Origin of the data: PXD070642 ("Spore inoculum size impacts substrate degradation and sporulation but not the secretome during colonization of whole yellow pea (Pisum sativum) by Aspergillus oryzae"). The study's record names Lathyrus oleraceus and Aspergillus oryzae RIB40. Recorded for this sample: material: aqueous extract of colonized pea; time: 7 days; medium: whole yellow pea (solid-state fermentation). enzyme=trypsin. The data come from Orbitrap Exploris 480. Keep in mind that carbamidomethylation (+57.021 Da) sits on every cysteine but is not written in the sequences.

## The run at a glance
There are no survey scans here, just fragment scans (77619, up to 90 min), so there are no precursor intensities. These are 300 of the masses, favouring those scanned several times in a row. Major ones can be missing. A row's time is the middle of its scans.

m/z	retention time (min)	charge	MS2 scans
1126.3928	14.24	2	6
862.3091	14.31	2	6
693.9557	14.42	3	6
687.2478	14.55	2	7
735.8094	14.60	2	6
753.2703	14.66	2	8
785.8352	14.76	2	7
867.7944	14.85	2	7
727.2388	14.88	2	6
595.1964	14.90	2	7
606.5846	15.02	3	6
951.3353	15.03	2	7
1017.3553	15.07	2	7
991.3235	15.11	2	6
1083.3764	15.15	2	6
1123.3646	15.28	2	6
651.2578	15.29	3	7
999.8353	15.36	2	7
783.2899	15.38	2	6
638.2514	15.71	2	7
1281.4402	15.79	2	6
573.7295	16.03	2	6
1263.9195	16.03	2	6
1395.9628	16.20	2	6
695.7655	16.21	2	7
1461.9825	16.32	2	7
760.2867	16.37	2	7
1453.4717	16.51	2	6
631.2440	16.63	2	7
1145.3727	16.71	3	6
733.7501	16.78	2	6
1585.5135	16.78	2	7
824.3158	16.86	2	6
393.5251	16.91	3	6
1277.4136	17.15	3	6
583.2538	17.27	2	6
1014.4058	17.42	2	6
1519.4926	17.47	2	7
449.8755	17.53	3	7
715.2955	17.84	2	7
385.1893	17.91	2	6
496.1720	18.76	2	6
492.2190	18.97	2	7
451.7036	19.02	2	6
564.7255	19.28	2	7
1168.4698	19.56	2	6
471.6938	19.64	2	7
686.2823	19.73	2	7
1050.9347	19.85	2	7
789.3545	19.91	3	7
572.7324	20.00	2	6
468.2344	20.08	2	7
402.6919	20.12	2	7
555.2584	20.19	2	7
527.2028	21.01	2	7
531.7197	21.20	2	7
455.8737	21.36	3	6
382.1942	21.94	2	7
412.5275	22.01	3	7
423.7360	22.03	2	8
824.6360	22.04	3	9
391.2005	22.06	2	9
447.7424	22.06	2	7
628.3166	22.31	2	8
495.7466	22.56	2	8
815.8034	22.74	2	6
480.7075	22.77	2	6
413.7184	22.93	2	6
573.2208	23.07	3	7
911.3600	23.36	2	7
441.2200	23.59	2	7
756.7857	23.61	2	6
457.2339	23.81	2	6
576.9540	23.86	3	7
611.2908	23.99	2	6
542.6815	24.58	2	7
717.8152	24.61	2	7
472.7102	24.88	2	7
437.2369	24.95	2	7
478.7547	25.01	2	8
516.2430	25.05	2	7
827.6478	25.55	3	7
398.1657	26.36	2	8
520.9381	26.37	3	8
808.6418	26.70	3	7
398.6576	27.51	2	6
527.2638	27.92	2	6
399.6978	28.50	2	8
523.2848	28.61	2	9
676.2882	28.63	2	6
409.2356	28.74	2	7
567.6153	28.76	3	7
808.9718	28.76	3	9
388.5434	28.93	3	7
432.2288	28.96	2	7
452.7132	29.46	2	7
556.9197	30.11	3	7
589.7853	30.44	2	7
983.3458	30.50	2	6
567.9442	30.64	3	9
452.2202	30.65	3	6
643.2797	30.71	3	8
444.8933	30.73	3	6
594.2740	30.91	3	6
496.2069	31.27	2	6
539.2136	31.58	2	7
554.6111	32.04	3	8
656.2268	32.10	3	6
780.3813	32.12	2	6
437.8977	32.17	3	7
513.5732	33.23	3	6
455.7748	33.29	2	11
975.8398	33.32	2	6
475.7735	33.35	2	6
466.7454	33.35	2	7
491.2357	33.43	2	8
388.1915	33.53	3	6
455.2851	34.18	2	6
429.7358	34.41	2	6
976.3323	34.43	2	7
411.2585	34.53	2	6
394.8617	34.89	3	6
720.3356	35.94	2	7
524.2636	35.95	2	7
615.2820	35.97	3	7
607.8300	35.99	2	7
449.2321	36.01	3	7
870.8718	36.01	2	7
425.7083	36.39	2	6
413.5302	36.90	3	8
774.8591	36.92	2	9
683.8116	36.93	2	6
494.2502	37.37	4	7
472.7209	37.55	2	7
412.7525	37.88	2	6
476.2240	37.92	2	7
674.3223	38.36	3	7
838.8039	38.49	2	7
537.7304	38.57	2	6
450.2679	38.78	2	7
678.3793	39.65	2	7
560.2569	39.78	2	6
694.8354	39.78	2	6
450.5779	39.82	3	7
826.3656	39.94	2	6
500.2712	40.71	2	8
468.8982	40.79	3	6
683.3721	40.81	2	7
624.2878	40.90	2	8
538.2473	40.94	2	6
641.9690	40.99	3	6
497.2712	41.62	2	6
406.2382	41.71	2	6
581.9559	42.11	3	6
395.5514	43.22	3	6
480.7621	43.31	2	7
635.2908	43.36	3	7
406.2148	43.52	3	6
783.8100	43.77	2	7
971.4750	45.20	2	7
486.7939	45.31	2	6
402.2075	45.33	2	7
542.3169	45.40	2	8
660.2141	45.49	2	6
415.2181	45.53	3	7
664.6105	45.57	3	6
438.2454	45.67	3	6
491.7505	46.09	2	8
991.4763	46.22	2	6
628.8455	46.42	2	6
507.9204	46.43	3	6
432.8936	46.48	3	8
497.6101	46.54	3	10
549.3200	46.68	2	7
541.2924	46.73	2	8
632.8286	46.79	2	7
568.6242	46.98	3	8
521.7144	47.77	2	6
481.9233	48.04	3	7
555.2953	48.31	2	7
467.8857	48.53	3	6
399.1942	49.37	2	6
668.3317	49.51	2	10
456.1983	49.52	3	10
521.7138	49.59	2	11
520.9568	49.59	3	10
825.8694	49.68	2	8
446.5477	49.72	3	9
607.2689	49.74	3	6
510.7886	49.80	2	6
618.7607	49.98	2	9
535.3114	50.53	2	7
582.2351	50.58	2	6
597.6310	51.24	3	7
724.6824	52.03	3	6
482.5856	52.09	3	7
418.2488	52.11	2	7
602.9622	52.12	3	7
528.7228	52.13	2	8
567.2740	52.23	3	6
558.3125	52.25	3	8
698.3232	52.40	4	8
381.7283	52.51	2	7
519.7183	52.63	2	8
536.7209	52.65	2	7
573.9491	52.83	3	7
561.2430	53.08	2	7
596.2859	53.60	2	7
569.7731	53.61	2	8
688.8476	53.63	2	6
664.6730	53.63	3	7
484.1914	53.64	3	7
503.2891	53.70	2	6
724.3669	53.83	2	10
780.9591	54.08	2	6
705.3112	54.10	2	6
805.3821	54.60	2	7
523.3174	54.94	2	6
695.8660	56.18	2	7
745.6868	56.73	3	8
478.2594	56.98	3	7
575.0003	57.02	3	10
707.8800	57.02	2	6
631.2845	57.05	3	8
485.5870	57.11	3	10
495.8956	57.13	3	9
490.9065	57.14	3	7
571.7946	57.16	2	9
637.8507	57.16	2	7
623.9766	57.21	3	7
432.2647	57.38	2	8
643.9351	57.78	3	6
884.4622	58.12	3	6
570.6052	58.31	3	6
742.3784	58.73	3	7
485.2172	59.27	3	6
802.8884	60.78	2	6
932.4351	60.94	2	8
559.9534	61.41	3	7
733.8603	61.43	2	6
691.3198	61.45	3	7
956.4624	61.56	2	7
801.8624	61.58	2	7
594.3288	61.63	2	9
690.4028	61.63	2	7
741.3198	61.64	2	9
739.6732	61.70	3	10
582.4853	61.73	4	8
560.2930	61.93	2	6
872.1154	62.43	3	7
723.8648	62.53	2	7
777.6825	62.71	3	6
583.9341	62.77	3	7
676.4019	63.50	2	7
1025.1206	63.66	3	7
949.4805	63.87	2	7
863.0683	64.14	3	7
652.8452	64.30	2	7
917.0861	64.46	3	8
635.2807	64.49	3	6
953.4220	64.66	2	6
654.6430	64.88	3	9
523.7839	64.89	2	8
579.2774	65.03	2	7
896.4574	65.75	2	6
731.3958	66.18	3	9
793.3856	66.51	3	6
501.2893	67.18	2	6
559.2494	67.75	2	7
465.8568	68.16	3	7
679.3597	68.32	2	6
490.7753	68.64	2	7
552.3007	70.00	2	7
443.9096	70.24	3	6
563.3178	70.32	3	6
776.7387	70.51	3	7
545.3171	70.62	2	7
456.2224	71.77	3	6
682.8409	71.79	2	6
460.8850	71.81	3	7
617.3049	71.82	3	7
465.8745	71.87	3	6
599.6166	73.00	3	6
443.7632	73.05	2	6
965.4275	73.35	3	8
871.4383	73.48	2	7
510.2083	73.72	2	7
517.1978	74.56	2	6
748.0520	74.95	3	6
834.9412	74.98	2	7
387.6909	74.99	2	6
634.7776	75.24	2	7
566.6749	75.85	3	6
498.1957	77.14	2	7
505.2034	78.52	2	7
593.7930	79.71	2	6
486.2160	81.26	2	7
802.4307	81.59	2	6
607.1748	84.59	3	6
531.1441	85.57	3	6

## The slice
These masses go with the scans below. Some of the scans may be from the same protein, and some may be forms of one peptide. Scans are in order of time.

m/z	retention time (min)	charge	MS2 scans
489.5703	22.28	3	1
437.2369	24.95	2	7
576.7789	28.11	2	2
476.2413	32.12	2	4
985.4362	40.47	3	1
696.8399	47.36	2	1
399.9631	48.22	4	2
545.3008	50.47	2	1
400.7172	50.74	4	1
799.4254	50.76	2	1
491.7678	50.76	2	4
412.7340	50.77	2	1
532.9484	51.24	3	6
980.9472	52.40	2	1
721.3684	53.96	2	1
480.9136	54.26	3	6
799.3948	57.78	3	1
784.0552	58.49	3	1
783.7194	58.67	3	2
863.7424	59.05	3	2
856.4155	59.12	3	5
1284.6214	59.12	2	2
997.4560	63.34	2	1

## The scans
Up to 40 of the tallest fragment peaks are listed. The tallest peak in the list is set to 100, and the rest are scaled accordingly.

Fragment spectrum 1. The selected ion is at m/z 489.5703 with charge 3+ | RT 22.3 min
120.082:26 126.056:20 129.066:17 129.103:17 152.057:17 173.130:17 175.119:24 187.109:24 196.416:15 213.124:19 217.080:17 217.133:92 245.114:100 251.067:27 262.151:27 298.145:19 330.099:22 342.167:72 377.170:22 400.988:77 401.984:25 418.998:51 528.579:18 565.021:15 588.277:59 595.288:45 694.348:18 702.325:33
Proposed peptide: HSEIQVANPNDSR
Match confidence: good, 95%
Other possibilities: none
Protein: DNA, SC124 (AO090124000006, Q2U7A7)
Annotation:
- 175.12: y1
- 262.15: y2
- 298.15: b5(2+)
- 588.28: y5
- 595.29: b5
- 694.35: b6
- 702.33: y6

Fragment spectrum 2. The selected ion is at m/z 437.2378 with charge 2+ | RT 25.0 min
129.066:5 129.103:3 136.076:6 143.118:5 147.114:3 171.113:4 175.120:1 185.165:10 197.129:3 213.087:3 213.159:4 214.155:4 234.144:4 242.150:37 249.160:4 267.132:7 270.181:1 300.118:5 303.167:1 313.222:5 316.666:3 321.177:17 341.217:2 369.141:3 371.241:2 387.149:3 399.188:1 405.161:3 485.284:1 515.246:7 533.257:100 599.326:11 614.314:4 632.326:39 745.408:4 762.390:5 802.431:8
Proposed peptide: AGIVPDSSK
Match confidence: firm, 99%
Other possibilities: none
Protein: Ribonuclease T2 (rntB, P10281)
Annotation:
- 129.07: b2
- 129.10: y1-H2O
- 143.12: GI-CO internal
- 147.11: y1
- 171.11: GI internal
- 185.17: IV-CO internal
- 197.13: VP internal
- 213.09: PD internal
- 213.16: IV internal
- 214.16: a3
- 234.14: y2
- 242.15: b3
- 267.13: y5(2+)
- 270.18: GIV internal
- 300.12: PDS internal
- 303.17: y3-H2O
- 313.22: a4
- 316.67: y6(2+)
- 321.18: y3
- 341.22: b4
- 387.15: PDSS internal
- 399.19: VPDS internal
- 515.25: y5-H2O
- 533.26: y5
- 614.31: y6-H2O
- 632.33: y6
- 745.41: y7
- 802.43: y8

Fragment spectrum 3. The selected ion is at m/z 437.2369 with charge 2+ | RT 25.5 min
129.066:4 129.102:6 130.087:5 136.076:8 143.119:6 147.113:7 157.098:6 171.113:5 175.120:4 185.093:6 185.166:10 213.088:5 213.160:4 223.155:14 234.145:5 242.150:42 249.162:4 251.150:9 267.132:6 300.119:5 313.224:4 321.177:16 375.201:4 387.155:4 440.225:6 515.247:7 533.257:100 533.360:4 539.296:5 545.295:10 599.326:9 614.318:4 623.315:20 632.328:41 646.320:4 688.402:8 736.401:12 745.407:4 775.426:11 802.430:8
Same precursor as scan 2. The peaks in common include that scan's y1, y2, y3, y5, y5(2+), y6, y7 and y8.
Proposed peptide: AGIVPDSSK
Match confidence: firm, 99%
Other possibilities: none
Protein: Ribonuclease T2 (rntB, P10281)
Annotation:
- 129.07: b2
- 129.10: y1-H2O
- 130.09: y1-NH3
- 143.12: GI-CO internal
- 147.11: y1
- 171.11: GI internal
- 185.09: PD-CO internal
- 185.17: IV-CO internal
- 213.09: PD internal
- 213.16: IV internal
- 234.15: y2
- 242.15: b3
- 267.13: y5(2+)
- 300.12: PDS internal
- 321.18: y3
- 515.25: y5-H2O
- 533.26: y5
- 614.32: y6-H2O
- 632.33: y6
- 745.41: y7
- 802.43: y8

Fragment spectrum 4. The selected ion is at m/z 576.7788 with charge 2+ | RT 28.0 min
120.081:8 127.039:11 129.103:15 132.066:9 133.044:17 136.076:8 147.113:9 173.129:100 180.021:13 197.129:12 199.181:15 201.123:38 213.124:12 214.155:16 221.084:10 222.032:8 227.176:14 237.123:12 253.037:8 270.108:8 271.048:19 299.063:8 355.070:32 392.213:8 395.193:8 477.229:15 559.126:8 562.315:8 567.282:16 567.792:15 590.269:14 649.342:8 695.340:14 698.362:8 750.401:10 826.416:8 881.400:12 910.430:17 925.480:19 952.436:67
Proposed peptide: TVAGEFASNEK
Match confidence: firm, 99%
Other possibilities: none
Protein: cellulase (AO090011000715, Q2TZU7)
Annotation:
- 120.08: Imm-F
- 129.10: y1-H2O
- 147.11: y1
- 173.13: a2
- 201.12: b2
- 477.23: y4
- 695.34: y6
- 881.40: y8
- 952.44: y9

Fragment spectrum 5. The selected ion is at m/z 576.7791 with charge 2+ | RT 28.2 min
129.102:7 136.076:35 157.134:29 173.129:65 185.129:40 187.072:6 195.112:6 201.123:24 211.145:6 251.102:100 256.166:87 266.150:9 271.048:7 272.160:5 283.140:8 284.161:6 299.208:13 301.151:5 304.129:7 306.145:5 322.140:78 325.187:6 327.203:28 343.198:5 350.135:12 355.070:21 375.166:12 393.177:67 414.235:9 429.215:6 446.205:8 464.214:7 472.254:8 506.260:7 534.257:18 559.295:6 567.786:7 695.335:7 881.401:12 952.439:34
The same precursor as scan 4 and at about the same time. Recurring here: scan 4's b2, y6, y8 and y9.
Proposed peptide: TVAGEFASNEK
Match confidence: good, 90%
Other possibilities: none
Protein: cellulase (AO090011000715, Q2TZU7)
Annotation:
- 129.10: y1-H2O
- 173.13: a2
- 201.12: b2
- 272.16: b3
- 695.34: y6
- 881.40: y8
- 952.44: y9

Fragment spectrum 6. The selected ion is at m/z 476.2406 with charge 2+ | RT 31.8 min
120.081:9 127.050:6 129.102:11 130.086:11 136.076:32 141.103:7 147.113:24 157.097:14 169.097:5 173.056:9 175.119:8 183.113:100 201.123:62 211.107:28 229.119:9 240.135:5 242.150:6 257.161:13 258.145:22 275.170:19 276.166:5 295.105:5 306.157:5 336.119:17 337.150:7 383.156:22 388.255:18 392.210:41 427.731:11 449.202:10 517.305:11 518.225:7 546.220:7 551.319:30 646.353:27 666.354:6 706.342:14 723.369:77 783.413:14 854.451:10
Proposed peptide: EVGDYLQK
Match confidence: firm, 99%
Other possibilities: none
Protein: Ribonuclease T2 (rntB, P10281)
Annotation:
- 129.10: y1-H2O
- 130.09: y1-NH3
- 136.08: Imm-Y
- 147.11: y1
- 157.10: VG internal
- 173.06: GD internal
- 201.12: a2
- 211.11: b2-H2O
- 229.12: b2
- 242.15: LQ internal
- 257.16: y2-H2O
- 258.15: a3
- 275.17: y2
- 276.17: y4(2+)
- 336.12: GDY internal
- 383.16: b4-H2O
- 388.26: y3
- 449.20: GDYL internal
- 546.22: b5-H2O
- 551.32: y4
- 666.35: y5
- 706.34: y6-NH3
- 723.37: y6

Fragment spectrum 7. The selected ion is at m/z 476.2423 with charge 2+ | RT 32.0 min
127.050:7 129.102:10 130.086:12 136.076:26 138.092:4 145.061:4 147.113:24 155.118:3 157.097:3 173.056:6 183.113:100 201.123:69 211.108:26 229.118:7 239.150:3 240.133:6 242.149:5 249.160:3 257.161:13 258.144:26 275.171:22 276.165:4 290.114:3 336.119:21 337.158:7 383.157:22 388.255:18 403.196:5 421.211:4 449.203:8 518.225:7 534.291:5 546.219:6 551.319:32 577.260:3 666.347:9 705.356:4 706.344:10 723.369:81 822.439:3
Same precursor as scan 6 and at about the same time. The peaks in common include scan 6's b2, y1, y2, y3, y4, y4(2+), y5 and y6.
Proposed peptide: EVGDYLQK
Match confidence: firm, 99%
Other possibilities: none
Protein: Ribonuclease T2 (rntB, P10281)
Annotation:
- 129.10: y1-H2O
- 130.09: y1-NH3
- 136.08: Imm-Y
- 145.06: GD-CO internal
- 147.11: y1
- 157.10: VG internal
- 173.06: GD internal
- 201.12: a2
- 211.11: b2-H2O
- 229.12: b2
- 242.15: LQ internal
- 257.16: y2-H2O
- 258.14: a3
- 275.17: y2
- 276.17: y4(2+)
- 336.12: GDY internal
- 383.16: b4-H2O
- 388.26: y3
- 449.20: GDYL internal
- 534.29: y4-NH3
- 546.22: b5-H2O
- 551.32: y4
- 666.35: y5
- 705.36: y6-H2O
- 706.34: y6-NH3
- 723.37: y6
- 822.44: y7

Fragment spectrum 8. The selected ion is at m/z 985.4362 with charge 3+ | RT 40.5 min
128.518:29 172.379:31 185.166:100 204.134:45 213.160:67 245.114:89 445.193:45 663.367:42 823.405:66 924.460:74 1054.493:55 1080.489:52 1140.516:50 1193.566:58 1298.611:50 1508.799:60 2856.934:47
Proposed peptide: IVYEM(ox)HQYLDSDGSGTSETCASSTIGK via the M+2 peak
Match confidence: good, 85%
Other possibilities: none
Protein: cellulase (AO090011000715, Q2TZU7)
Annotation:
- 185.17: a2
- 204.13: y2
- 213.16: b2
- 663.37: y7
- 823.41: y8
- 924.46: y9
- 1080.49: b8
- 1140.52: y11
- 1193.57: b9
- 1298.61: y13

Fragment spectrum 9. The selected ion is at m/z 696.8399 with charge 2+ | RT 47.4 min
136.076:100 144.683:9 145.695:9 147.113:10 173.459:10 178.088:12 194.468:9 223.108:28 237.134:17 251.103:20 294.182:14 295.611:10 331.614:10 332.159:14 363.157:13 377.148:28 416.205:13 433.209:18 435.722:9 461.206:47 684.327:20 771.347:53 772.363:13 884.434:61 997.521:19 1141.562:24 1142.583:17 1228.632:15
Proposed peptide: YSGSIISSTSDFK via the M+1 peak
Match confidence: firm, 99%
Other possibilities: none
Protein: cellulase (AO090011000715, Q2TZU7)
Annotation:
- 136.08: Imm-Y
- 147.11: y1
- 223.11: a2
- 251.10: b2
- 294.18: y2
- 377.15: b4-H2O
- 684.33: y6
- 771.35: y7
- 884.43: y8
- 997.52: y9
- 1141.56: y11

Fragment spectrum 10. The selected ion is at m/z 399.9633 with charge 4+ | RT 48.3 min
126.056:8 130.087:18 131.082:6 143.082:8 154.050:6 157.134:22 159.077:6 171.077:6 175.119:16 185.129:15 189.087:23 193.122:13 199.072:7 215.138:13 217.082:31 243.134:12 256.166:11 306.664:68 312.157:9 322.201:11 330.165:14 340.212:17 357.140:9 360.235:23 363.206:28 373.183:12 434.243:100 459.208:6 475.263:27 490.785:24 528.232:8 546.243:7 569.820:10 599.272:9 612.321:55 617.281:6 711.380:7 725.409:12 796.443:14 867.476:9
Proposed peptide: not identified

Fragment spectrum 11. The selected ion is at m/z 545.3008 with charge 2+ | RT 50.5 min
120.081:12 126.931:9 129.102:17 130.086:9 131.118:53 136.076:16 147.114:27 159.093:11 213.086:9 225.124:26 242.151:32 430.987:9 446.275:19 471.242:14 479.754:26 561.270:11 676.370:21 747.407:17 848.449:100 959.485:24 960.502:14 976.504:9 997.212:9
Proposed peptide: LQTATEWLK
Match confidence: firm, 98%
Other possibilities: none
Protein: cellulase (AO090011000715, Q2TZU7)
Annotation:
- 129.10: y1-H2O
- 130.09: y1-NH3
- 147.11: y1
- 159.09: Imm-W
- 225.12: b2-NH3
- 242.15: b2
- 446.28: y3
- 479.75: y8-H2O(2+)
- 676.37: y5
- 747.41: y6
- 848.45: y7
- 959.49: y8-NH3
- 976.50: y8

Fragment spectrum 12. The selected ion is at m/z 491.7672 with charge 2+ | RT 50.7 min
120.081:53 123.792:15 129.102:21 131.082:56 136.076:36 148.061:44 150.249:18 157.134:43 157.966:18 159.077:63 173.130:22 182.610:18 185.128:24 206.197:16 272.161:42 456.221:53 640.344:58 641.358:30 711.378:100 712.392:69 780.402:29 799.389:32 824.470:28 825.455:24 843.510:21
Proposed peptide: SALAAIHDGK
Match confidence: fair, 80%
Other possibilities: none
Protein: Ribonuclease T2 (rntB, P10281), if the peptide is right
Annotation:
- 129.10: y1-H2O
- 131.08: a2
- 157.13: AL-CO internal
- 159.08: b2
- 185.13: AL internal
- 272.16: b3
- 456.22: y4
- 640.34: y6
- 711.38: y7
- 824.47: y8

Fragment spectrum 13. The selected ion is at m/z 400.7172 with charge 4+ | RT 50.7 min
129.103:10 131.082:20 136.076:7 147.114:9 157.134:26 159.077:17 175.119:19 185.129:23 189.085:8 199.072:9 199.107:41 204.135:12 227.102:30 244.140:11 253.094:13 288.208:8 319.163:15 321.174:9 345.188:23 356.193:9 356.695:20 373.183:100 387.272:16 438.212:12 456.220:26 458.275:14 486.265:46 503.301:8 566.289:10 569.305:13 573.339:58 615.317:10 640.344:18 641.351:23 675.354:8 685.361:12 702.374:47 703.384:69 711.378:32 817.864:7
Proposed peptide: RSEIESALAAIHDGK via the M+3 peak
Match confidence: firm, 99%
Other possibilities: none
Protein: Ribonuclease T2 (rntB, P10281)
Annotation:
- 129.10: y1-H2O
- 147.11: y1
- 204.14: y2
- 244.14: b2
- 319.16: y3
- 345.19: a3
- 356.19: y7(2+)
- 356.70: y7(2+) isotope
- 373.18: b3
- 438.21: y4-H2O
- 456.22: y4
- 458.28: a4
- 486.27: b4
- 569.31: y5
- 615.32: b5
- 640.34: y6
- 641.35: y6 isotope
- 711.38: y7

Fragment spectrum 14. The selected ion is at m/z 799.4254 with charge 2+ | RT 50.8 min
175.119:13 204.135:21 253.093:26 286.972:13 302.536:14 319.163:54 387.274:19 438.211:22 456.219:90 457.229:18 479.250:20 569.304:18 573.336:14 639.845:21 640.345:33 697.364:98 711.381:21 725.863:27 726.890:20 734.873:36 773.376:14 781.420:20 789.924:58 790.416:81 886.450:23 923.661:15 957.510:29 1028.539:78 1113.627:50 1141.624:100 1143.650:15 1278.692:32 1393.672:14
Proposed peptide: RSEIESALAAIHDGK via the M+1 peak
Match confidence: firm, 99%
Other possibilities: none
Protein: Ribonuclease T2 (rntB, P10281)
Annotation:
- 204.14: y2
- 253.09: HD internal
- 319.16: y3
- 438.21: y4-H2O
- 456.22: y4
- 479.25: b9(2+)
- 569.30: y5
- 639.85: b12(2+)
- 640.35: y6
- 697.36: b13(2+)
- 711.38: y7
- 725.86: b14(2+)
- 773.38: b7
- 789.92: precursor-H2O(2+)
- 790.42: precursor-NH3(2+)
- 886.45: b8
- 957.51: b9
- 1028.54: b10
- 1113.63: a11
- 1141.62: b11
- 1278.69: b12

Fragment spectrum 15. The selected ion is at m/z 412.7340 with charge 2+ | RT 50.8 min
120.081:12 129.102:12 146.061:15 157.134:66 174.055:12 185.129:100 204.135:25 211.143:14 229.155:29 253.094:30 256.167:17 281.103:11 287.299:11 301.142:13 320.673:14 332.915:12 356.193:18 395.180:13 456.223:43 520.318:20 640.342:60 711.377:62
Proposed peptide: LAAIHDGK
Match confidence: firm, 98%
Other possibilities: none
Protein: Ribonuclease T2 (rntB, P10281)
Annotation:
- 129.10: y1-H2O
- 157.13: a2
- 185.13: b2
- 204.14: y2
- 253.09: HD internal
- 256.17: b3
- 320.67: y6(2+)
- 356.19: y7(2+)
- 456.22: y4
- 640.34: y6
- 711.38: y7

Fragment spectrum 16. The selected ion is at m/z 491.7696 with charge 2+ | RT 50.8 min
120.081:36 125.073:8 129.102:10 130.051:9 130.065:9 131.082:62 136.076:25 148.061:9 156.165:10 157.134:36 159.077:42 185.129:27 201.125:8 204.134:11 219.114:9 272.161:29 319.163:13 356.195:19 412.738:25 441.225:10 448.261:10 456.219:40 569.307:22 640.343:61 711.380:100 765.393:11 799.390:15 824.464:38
Compared with scan 15, this peptide measures about 158.07 Da heavier. Recurring here: that scan's y2, y4, y6, y7 and y7(2+).
Proposed peptide: SALAAIHDGK
Match confidence: firm, 99%
Other possibilities: none
Protein: Ribonuclease T2 (rntB, P10281)
Annotation:
- 129.10: y1-H2O
- 131.08: a2
- 157.13: AL-CO internal
- 159.08: b2
- 185.13: AL internal
- 204.13: y2
- 272.16: b3
- 319.16: y3
- 356.20: y7(2+)
- 412.74: y8(2+)
- 448.26: y9(2+)
- 456.22: y4
- 569.31: y5
- 640.34: y6
- 711.38: y7
- 824.46: y8

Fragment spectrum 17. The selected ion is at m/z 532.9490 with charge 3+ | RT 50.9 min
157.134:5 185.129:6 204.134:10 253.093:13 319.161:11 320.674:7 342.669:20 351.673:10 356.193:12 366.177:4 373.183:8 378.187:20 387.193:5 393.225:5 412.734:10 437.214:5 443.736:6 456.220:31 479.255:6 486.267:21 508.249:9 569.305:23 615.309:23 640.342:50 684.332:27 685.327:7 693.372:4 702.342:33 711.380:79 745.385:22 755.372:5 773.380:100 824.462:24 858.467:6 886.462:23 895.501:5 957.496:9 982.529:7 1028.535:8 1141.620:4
Relative to scan 16, this peptide measures about 614.30 Da heavier. Shared peaks include that scan's y3, y4, y5, y6, y7, y7(2+), y8 and y8(2+). Shifted by that mass: scan 16's b2 to 773.38 (b7 here), b3 to 886.46 (b8 here).
Proposed peptide: RSEIESALAAIHDGK
Match confidence: firm, 99%
Other possibilities: none
Protein: Ribonuclease T2 (rntB, P10281)
Annotation:
- 157.13: AL-CO internal
- 185.13: AL internal
- 204.13: y2
- 253.09: HD internal
- 319.16: y3
- 320.67: y6(2+)
- 342.67: b6-H2O(2+)
- 351.67: b6(2+)
- 356.19: y7(2+)
- 366.18: IHD internal
- 373.18: b3
- 378.19: b7-H2O(2+)
- 387.19: b7(2+)
- 393.23: AAIH internal
- 412.73: y8(2+)
- 437.21: AIHD internal
- 443.74: b8(2+)
- 456.22: y4
- 479.26: b9(2+)
- 486.27: b4
- 569.31: y5
- 615.31: b5
- 640.34: y6
- 684.33: b6-H2O
- 693.37: y7-H2O
- 702.34: b6
- 711.38: y7
- 745.39: a7
- 755.37: b7-H2O
- 773.38: b7
- 824.46: y8
- 858.47: a8
- 886.46: b8
- 895.50: y9
- 957.50: b9
- 982.53: y10
- 1028.54: b10
- 1141.62: b11

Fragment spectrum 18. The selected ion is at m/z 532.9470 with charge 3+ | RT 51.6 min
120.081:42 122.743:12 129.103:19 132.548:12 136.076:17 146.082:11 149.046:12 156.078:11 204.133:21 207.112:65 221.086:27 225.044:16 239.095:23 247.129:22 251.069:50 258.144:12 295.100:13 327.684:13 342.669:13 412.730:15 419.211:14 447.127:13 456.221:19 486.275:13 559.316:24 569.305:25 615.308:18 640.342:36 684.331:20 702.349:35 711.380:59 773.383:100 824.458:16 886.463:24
The same precursor as scan 17. Recurring here: scan 17's b8, y2, y4, y5, y6, y7, y8 and y8(2+).
Proposed peptide: RSEIESALAAIHDGK
Match confidence: firm, 99%
Other possibilities: none
Protein: Ribonuclease T2 (rntB, P10281)
Annotation:
- 129.10: y1-H2O
- 204.13: y2
- 342.67: b6-H2O(2+)
- 412.73: y8(2+)
- 456.22: y4
- 486.28: b4
- 569.31: y5
- 615.31: b5
- 640.34: y6
- 684.33: b6-H2O
- 702.35: b6
- 711.38: y7
- 773.38: b7
- 824.46: y8
- 886.46: b8

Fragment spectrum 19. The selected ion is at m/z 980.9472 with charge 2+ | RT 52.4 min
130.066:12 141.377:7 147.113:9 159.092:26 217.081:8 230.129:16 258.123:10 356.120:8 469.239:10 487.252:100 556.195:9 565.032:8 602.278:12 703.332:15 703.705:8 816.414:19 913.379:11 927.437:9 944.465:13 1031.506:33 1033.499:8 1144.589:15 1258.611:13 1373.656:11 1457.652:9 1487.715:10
Proposed peptide: WADTNDNLSQLTDPQDK
Match confidence: firm, 99%
Other possibilities: none
Protein: cellulase (AO090011000715, Q2TZU7)
Annotation:
- 147.11: y1
- 159.09: Imm-W
- 217.08: DT internal
- 230.13: a2
- 258.12: b2
- 469.24: y4-H2O
- 487.25: y4
- 602.28: y5
- 703.33: y6
- 816.41: y7
- 913.38: b8-NH3
- 927.44: y8-NH3
- 944.47: y8
- 1031.51: y9
- 1144.59: y10
- 1258.61: y11
- 1373.66: y12
- 1487.72: y13

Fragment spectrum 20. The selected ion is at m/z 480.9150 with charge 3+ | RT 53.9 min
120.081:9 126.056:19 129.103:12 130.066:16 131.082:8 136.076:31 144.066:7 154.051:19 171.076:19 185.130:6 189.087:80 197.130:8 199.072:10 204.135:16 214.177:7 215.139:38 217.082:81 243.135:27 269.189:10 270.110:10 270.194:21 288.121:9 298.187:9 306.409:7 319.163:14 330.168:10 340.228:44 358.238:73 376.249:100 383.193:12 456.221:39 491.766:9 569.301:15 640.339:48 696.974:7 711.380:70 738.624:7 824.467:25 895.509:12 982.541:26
Against scan 18, the neutral mass is about 156.10 Da lighter. The peaks in common include that scan's y2, y4, y5, y6, y7 and y8.
Proposed peptide: SEIESALAAIHDGK
Match confidence: firm, 99%
Other possibilities: none
Protein: Ribonuclease T2 (rntB, P10281)
Annotation:
- 129.10: y1-H2O
- 185.13: AL internal
- 189.09: a2
- 199.07: b2-H2O
- 204.14: y2
- 215.14: EI-CO internal
- 217.08: b2
- 243.14: EI internal
- 270.11: ESA-H2O internal
- 288.12: ESA internal
- 319.16: y3
- 330.17: b3
- 456.22: y4
- 491.77: y10(2+)
- 569.30: y5
- 640.34: y6
- 711.38: y7
- 824.47: y8
- 895.51: y9
- 982.54: y10

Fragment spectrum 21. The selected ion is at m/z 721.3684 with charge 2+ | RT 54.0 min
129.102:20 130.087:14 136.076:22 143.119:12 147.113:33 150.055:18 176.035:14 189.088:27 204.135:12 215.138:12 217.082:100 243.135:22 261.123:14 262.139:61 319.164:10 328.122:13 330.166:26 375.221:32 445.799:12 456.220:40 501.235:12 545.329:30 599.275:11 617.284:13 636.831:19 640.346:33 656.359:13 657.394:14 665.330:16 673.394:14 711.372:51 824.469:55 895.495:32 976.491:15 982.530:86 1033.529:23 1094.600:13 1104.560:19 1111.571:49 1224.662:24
Proposed peptide: SEIESALAAIHDGK via the M+1 peak
Match confidence: firm, 99%
Other possibilities: none
Protein: Ribonuclease T2 (rntB, P10281)
Annotation:
- 129.10: y1-H2O
- 130.09: y1-NH3
- 147.11: y1
- 189.09: a2
- 204.14: y2
- 215.14: EI-CO internal
- 217.08: b2
- 243.14: EI internal
- 319.16: y3
- 330.17: b3
- 456.22: y4
- 599.28: b6-H2O
- 617.28: b6
- 640.35: y6
- 711.37: y7
- 824.47: y8
- 895.50: y9
- 982.53: y10
- 1104.56: b11-H2O
- 1111.57: y11
- 1224.66: y12

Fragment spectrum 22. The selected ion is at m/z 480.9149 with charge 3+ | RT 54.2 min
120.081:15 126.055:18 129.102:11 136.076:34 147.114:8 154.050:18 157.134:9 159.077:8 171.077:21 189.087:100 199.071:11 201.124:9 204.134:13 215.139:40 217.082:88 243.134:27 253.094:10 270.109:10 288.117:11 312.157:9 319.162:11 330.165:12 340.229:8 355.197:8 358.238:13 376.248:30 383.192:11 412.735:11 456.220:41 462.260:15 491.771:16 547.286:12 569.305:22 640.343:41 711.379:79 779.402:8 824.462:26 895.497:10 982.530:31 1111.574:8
The same precursor as scan 20 and at about the same time. Recurring here: that scan's y4, y5, y6, y7, y8, y9, y10 and y10(2+).
Proposed peptide: SEIESALAAIHDGK
Match confidence: firm, 99%
Other possibilities: none
Protein: Ribonuclease T2 (rntB, P10281)
Annotation:
- 129.10: y1-H2O
- 147.11: y1
- 159.08: SA internal
- 189.09: a2
- 199.07: b2-H2O
- 204.13: y2
- 215.14: EI-CO internal
- 217.08: b2
- 243.13: EI internal
- 253.09: HD internal
- 270.11: ESA-H2O internal
- 288.12: ESA internal
- 312.16: b3-H2O
- 319.16: y3
- 330.17: b3
- 412.74: y8(2+)
- 456.22: y4
- 491.77: y10(2+)
- 547.29: y11-H2O(2+)
- 569.31: y5
- 640.34: y6
- 711.38: y7
- 824.46: y8
- 895.50: y9
- 982.53: y10
- 1111.57: y11

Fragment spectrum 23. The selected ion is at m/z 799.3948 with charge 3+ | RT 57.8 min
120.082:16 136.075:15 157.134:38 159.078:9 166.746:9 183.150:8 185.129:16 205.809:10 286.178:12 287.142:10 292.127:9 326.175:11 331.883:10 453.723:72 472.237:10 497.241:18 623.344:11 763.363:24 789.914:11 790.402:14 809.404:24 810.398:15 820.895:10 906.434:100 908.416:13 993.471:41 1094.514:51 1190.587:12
Proposed peptide: AITGEYQPIDTLTSPGCSTSGIK
Match confidence: good, 90%
Other possibilities: none
Protein: Ribonuclease T2 (rntB, P10281)
Annotation:
- 136.08: Imm-Y
- 157.13: a2
- 159.08: TG internal
- 185.13: b2
- 286.18: b3
- 292.13: YQ internal
- 326.18: PID internal
- 453.72: y9(2+)
- 472.24: b5
- 497.24: y10(2+)
- 763.36: b7
- 906.43: y9
- 993.47: y10
- 1094.51: y11
- 1190.59: y12-NH3

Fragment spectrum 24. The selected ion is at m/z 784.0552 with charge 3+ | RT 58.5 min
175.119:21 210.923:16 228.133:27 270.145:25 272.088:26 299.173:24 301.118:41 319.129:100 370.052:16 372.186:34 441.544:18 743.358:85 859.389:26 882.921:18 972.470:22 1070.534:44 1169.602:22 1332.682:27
Proposed peptide: STVQAVTDSGAYVVLDPHNYGR via the M+1 peak
Match confidence: tentative, 60%
Other possibilities: none
Protein: cellulase (AO090011000715, Q2TZU7), if the peptide is right
Annotation:
- 175.12: y1
- 228.13: VQ internal
- 270.15: b3-H2O
- 299.17: VQA internal
- 372.19: y6(2+)
- 743.36: y6
- 1070.53: y9
- 1169.60: y10
- 1332.68: y11

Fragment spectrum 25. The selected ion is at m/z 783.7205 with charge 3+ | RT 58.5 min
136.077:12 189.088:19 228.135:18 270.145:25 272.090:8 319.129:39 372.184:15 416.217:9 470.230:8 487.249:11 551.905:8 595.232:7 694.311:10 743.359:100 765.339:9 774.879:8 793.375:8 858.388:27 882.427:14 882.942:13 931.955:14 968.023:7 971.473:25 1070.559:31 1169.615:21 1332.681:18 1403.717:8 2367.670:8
Proposed peptide: STVQAVTDSGAYVVLDPHNYGR
Match confidence: good, 90%
Other possibilities: none
Protein: cellulase (AO090011000715, Q2TZU7)
Annotation:
- 136.08: Imm-Y
- 189.09: b2
- 228.14: VQ internal
- 270.15: b3-H2O
- 372.18: y6(2+)
- 416.22: b4
- 470.23: b5-NH3
- 487.25: b5
- 743.36: y6
- 858.39: y7
- 882.43: y16(2+)
- 931.96: y17(2+)
- 971.47: y8
- 1169.62: y10
- 1332.68: y11
- 1403.72: y12

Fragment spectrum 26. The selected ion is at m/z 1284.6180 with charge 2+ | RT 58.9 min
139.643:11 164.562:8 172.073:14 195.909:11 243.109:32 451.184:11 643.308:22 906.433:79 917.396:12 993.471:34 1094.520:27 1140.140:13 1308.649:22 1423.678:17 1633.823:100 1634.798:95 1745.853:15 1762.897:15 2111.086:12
Proposed peptide: GNAITGEYQPIDTLTSPGCSTSGIK via the M+1 peak
Match confidence: good, 90%
Other possibilities: none
Protein: Ribonuclease T2 (rntB, P10281)
Annotation:
- 172.07: b2
- 243.11: b3
- 451.18: TGEY internal
- 643.31: b7
- 906.43: y9
- 917.40: b9-NH3
- 993.47: y10
- 1094.52: y11
- 1308.65: y13
- 1423.68: y14
- 1633.82: y16

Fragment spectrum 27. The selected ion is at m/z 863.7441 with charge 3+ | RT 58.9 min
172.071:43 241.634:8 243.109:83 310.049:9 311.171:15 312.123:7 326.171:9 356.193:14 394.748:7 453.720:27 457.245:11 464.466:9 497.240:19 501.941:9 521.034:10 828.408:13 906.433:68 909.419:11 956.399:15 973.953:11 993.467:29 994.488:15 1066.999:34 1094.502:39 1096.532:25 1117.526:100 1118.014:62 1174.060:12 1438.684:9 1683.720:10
Proposed peptide: GNAITGEYQPIDTLTSPGCSTSGIK with a sodium ion in place of a proton (+21.982 Da) (unlocalised)
Match confidence: tentative, 40%
Other possibilities: none
Protein: Ribonuclease T2 (rntB, P10281), if the peptide is right
Annotation:
- 172.07: b2
- 243.11: b3
- 356.19: b4
- 453.72: y9(2+)
- 457.25: b5
- 497.24: y10(2+)
- 828.41: y16(2+)
- 906.43: y9
- 973.95: y18(2+)
- 993.47: y10
- 1067.00: y20(2+)
- 1094.50: y11
- 1117.53: y21(2+)
- 1174.06: y22(2+)

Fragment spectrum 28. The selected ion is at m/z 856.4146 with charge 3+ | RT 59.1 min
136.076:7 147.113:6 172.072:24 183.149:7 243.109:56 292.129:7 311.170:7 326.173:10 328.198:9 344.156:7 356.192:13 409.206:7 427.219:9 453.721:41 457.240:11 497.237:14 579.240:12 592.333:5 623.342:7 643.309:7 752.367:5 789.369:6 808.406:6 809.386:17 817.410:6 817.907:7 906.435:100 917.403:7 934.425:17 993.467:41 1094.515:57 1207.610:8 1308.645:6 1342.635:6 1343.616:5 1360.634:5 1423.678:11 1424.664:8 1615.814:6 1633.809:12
Relative to scan 23, the neutral mass is about 171.06 Da heavier. Recurring here: that scan's y9, y9(2+), y10, y10(2+) and y11. Shifted by that mass: scan 23's b2 to 356.19 (b4 here), b3 to 457.24 (b5 here), b5 to 643.31 (b7 here), b7 to 934.43 (b9 here).
Proposed peptide: GNAITGEYQPIDTLTSPGCSTSGIK
Match confidence: firm, 99%
Other possibilities: none
Protein: Ribonuclease T2 (rntB, P10281)
Annotation:
- 136.08: Imm-Y
- 147.11: y1
- 172.07: b2
- 243.11: b3
- 292.13: YQ internal
- 326.17: PID internal
- 328.20: a4
- 356.19: b4
- 427.22: PIDT internal
- 453.72: y9(2+)
- 457.24: b5
- 497.24: y10(2+)
- 592.33: y6
- 643.31: b7
- 752.37: y7
- 808.41: y16-H2O(2+)
- 809.39: y8
- 817.41: y16(2+)
- 817.91: y16(2+) isotope
- 906.44: y9
- 917.40: b9-NH3
- 934.43: b9
- 993.47: y10
- 1094.52: y11
- 1308.65: y13
- 1342.64: b13-H2O
- 1343.62: b13-NH3
- 1360.63: b13
- 1423.68: y14
- 1633.81: y16

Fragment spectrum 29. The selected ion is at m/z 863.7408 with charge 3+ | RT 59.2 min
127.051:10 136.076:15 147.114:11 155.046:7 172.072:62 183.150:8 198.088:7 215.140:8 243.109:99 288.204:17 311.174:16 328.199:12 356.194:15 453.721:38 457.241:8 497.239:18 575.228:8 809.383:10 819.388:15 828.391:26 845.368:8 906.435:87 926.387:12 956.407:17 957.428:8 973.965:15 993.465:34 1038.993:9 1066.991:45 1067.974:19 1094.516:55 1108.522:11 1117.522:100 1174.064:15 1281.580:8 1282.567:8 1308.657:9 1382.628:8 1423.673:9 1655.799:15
Against scan 28, the neutral mass is about 21.98 Da heavier. Recurring here: that scan's y1, y8, y9, y9(2+), y10, y10(2+), y11 and y13. Moved by the same mass, divided by the ion's charge: scan 28's b13 to 1382.63, y16 to 1655.80, y16(2+) to 828.39.
Proposed peptide: GNAITGEYQPIDTLTSPGCSTSGIK and a sodium ion in place of a proton (+21.982 Da), position not fixed by the fragments
Match confidence: good, 90%
Other possibilities: none
Protein: Ribonuclease T2 (rntB, P10281)
Annotation:
- 136.08: Imm-Y
- 147.11: y1
- 155.05: b2-NH3
- 172.07: b2
- 215.14: IT internal
- 243.11: b3
- 328.20: a4
- 356.19: b4
- 453.72: y9(2+)
- 457.24: b5
- 497.24: y10(2+)
- 809.38: y8
- 819.39: y16-H2O(2+)
- 828.39: y16(2+)
- 906.44: y9
- 973.97: y18(2+)
- 993.47: y10
- 1066.99: y20(2+)
- 1094.52: y11
- 1108.52: y21-H2O(2+)
- 1117.52: y21(2+)
- 1174.06: y22(2+)
- 1281.58: b12
- 1308.66: y13
- 1382.63: b13
- 1655.80: y16

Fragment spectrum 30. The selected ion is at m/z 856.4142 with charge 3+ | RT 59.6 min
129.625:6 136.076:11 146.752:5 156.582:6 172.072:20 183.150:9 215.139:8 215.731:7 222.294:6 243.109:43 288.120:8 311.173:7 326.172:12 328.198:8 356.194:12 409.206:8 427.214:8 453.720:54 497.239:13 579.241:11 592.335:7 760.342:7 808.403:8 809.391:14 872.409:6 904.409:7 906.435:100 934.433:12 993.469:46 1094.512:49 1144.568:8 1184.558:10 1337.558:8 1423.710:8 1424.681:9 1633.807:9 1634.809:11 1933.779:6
Same precursor as scan 28 and at about the same time. The peaks in common include scan 28's y6, y8, y9, y9(2+), y10, y10(2+), y11 and y16.
Proposed peptide: GNAITGEYQPIDTLTSPGCSTSGIK
Match confidence: good, 90%
Other possibilities: none
Protein: Ribonuclease T2 (rntB, P10281)
Annotation:
- 136.08: Imm-Y
- 172.07: b2
- 215.14: IT internal
- 243.11: b3
- 288.12: TGE internal
- 326.17: PID internal
- 328.20: a4
- 356.19: b4
- 453.72: y9(2+)
- 497.24: y10(2+)
- 592.34: y6
- 808.40: y16-H2O(2+)
- 809.39: y8
- 906.44: y9
- 934.43: b9
- 993.47: y10
- 1094.51: y11
- 1144.57: b11
- 1633.81: y16
- 1634.81: y16 isotope

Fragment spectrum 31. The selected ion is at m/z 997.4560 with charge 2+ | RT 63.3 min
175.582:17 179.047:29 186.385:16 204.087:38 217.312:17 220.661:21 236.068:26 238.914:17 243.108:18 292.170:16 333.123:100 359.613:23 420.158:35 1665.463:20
Relative to scan 28, the neutral mass is about 573.32 Da lighter. Recurring here: that scan's b3. Shifted by that mass: that scan's y7 to 179.05 (y1 here), y8 to 236.07 (y2 here).
Proposed peptide: GNAITGEYQPIDTLTSPGC
Match confidence: good, 90%
Other possibilities: none
Protein: Ribonuclease T2 (rntB, P10281)
Annotation:
- 179.05: y1
- 236.07: y2
- 243.11: b3
- 333.12: y3
- 420.16: y4

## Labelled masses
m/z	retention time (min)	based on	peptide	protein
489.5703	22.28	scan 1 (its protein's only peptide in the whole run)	HSEIQVANPNDSR	DNA, SC124 (Q2U7A7) (rests on one peptide)
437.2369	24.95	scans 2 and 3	AGIVPDSSK	rntB
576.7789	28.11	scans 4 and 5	TVAGEFASNEK	cellulase (Q2TZU7)
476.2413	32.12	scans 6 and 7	EVGDYLQK	rntB
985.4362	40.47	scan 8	IVYEM(ox)HQYLDSDGSGTSETCASSTIGK via the M+2 peak	cellulase (Q2TZU7)
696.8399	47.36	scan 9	YSGSIISSTSDFK via the M+1 peak	cellulase (Q2TZU7)
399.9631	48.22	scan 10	unknown	-
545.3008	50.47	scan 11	LQTATEWLK	cellulase (Q2TZU7)
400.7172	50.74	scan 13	RSEIESALAAIHDGK via the M+3 peak	rntB
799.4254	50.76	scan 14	RSEIESALAAIHDGK via the M+1 peak	rntB
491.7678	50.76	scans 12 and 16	SALAAIHDGK	rntB
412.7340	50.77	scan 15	LAAIHDGK	rntB
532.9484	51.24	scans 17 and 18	RSEIESALAAIHDGK	rntB
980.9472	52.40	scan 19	WADTNDNLSQLTDPQDK	cellulase (Q2TZU7)
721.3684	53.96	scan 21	SEIESALAAIHDGK via the M+1 peak	rntB
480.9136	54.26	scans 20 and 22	SEIESALAAIHDGK	rntB
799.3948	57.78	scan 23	AITGEYQPIDTLTSPGCSTSGIK	rntB
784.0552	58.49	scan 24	STVQAVTDSGAYVVLDPHNYGR via the M+1 peak (uncertain)	cellulase (Q2TZU7), if the peptide is right
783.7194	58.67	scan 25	STVQAVTDSGAYVVLDPHNYGR	cellulase (Q2TZU7)
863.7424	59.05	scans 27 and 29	GNAITGEYQPIDTLTSPGCSTSGIK + a sodium ion in place of a proton (+21.982 Da) (site open)	rntB
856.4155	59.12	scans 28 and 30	GNAITGEYQPIDTLTSPGCSTSGIK	rntB
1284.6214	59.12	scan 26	GNAITGEYQPIDTLTSPGCSTSGIK via the M+1 peak	rntB
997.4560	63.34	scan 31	GNAITGEYQPIDTLTSPGC	rntB

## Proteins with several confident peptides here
- Scans 2, 3, 6, 7, 13, 14, 15, 16, 17, 18, 20, 21, 22, 23, 26, 28, 29, 30 and 31: 9 peptides of Ribonuclease T2 (rntB, P10281). These scans cover residues 152-159, 176-184, 188-202 and 224-248 of its 276 residues. Scans 12 and 27 may belong here too.
- Scans 4, 5, 8, 9, 11, 19 and 25: 6 peptides of cellulase (AO090011000715, Q2TZU7). These scans cover residues 102-136, 141-151, 202-245 and 248-256 of its 490 residues. Scan 24 may belong here too.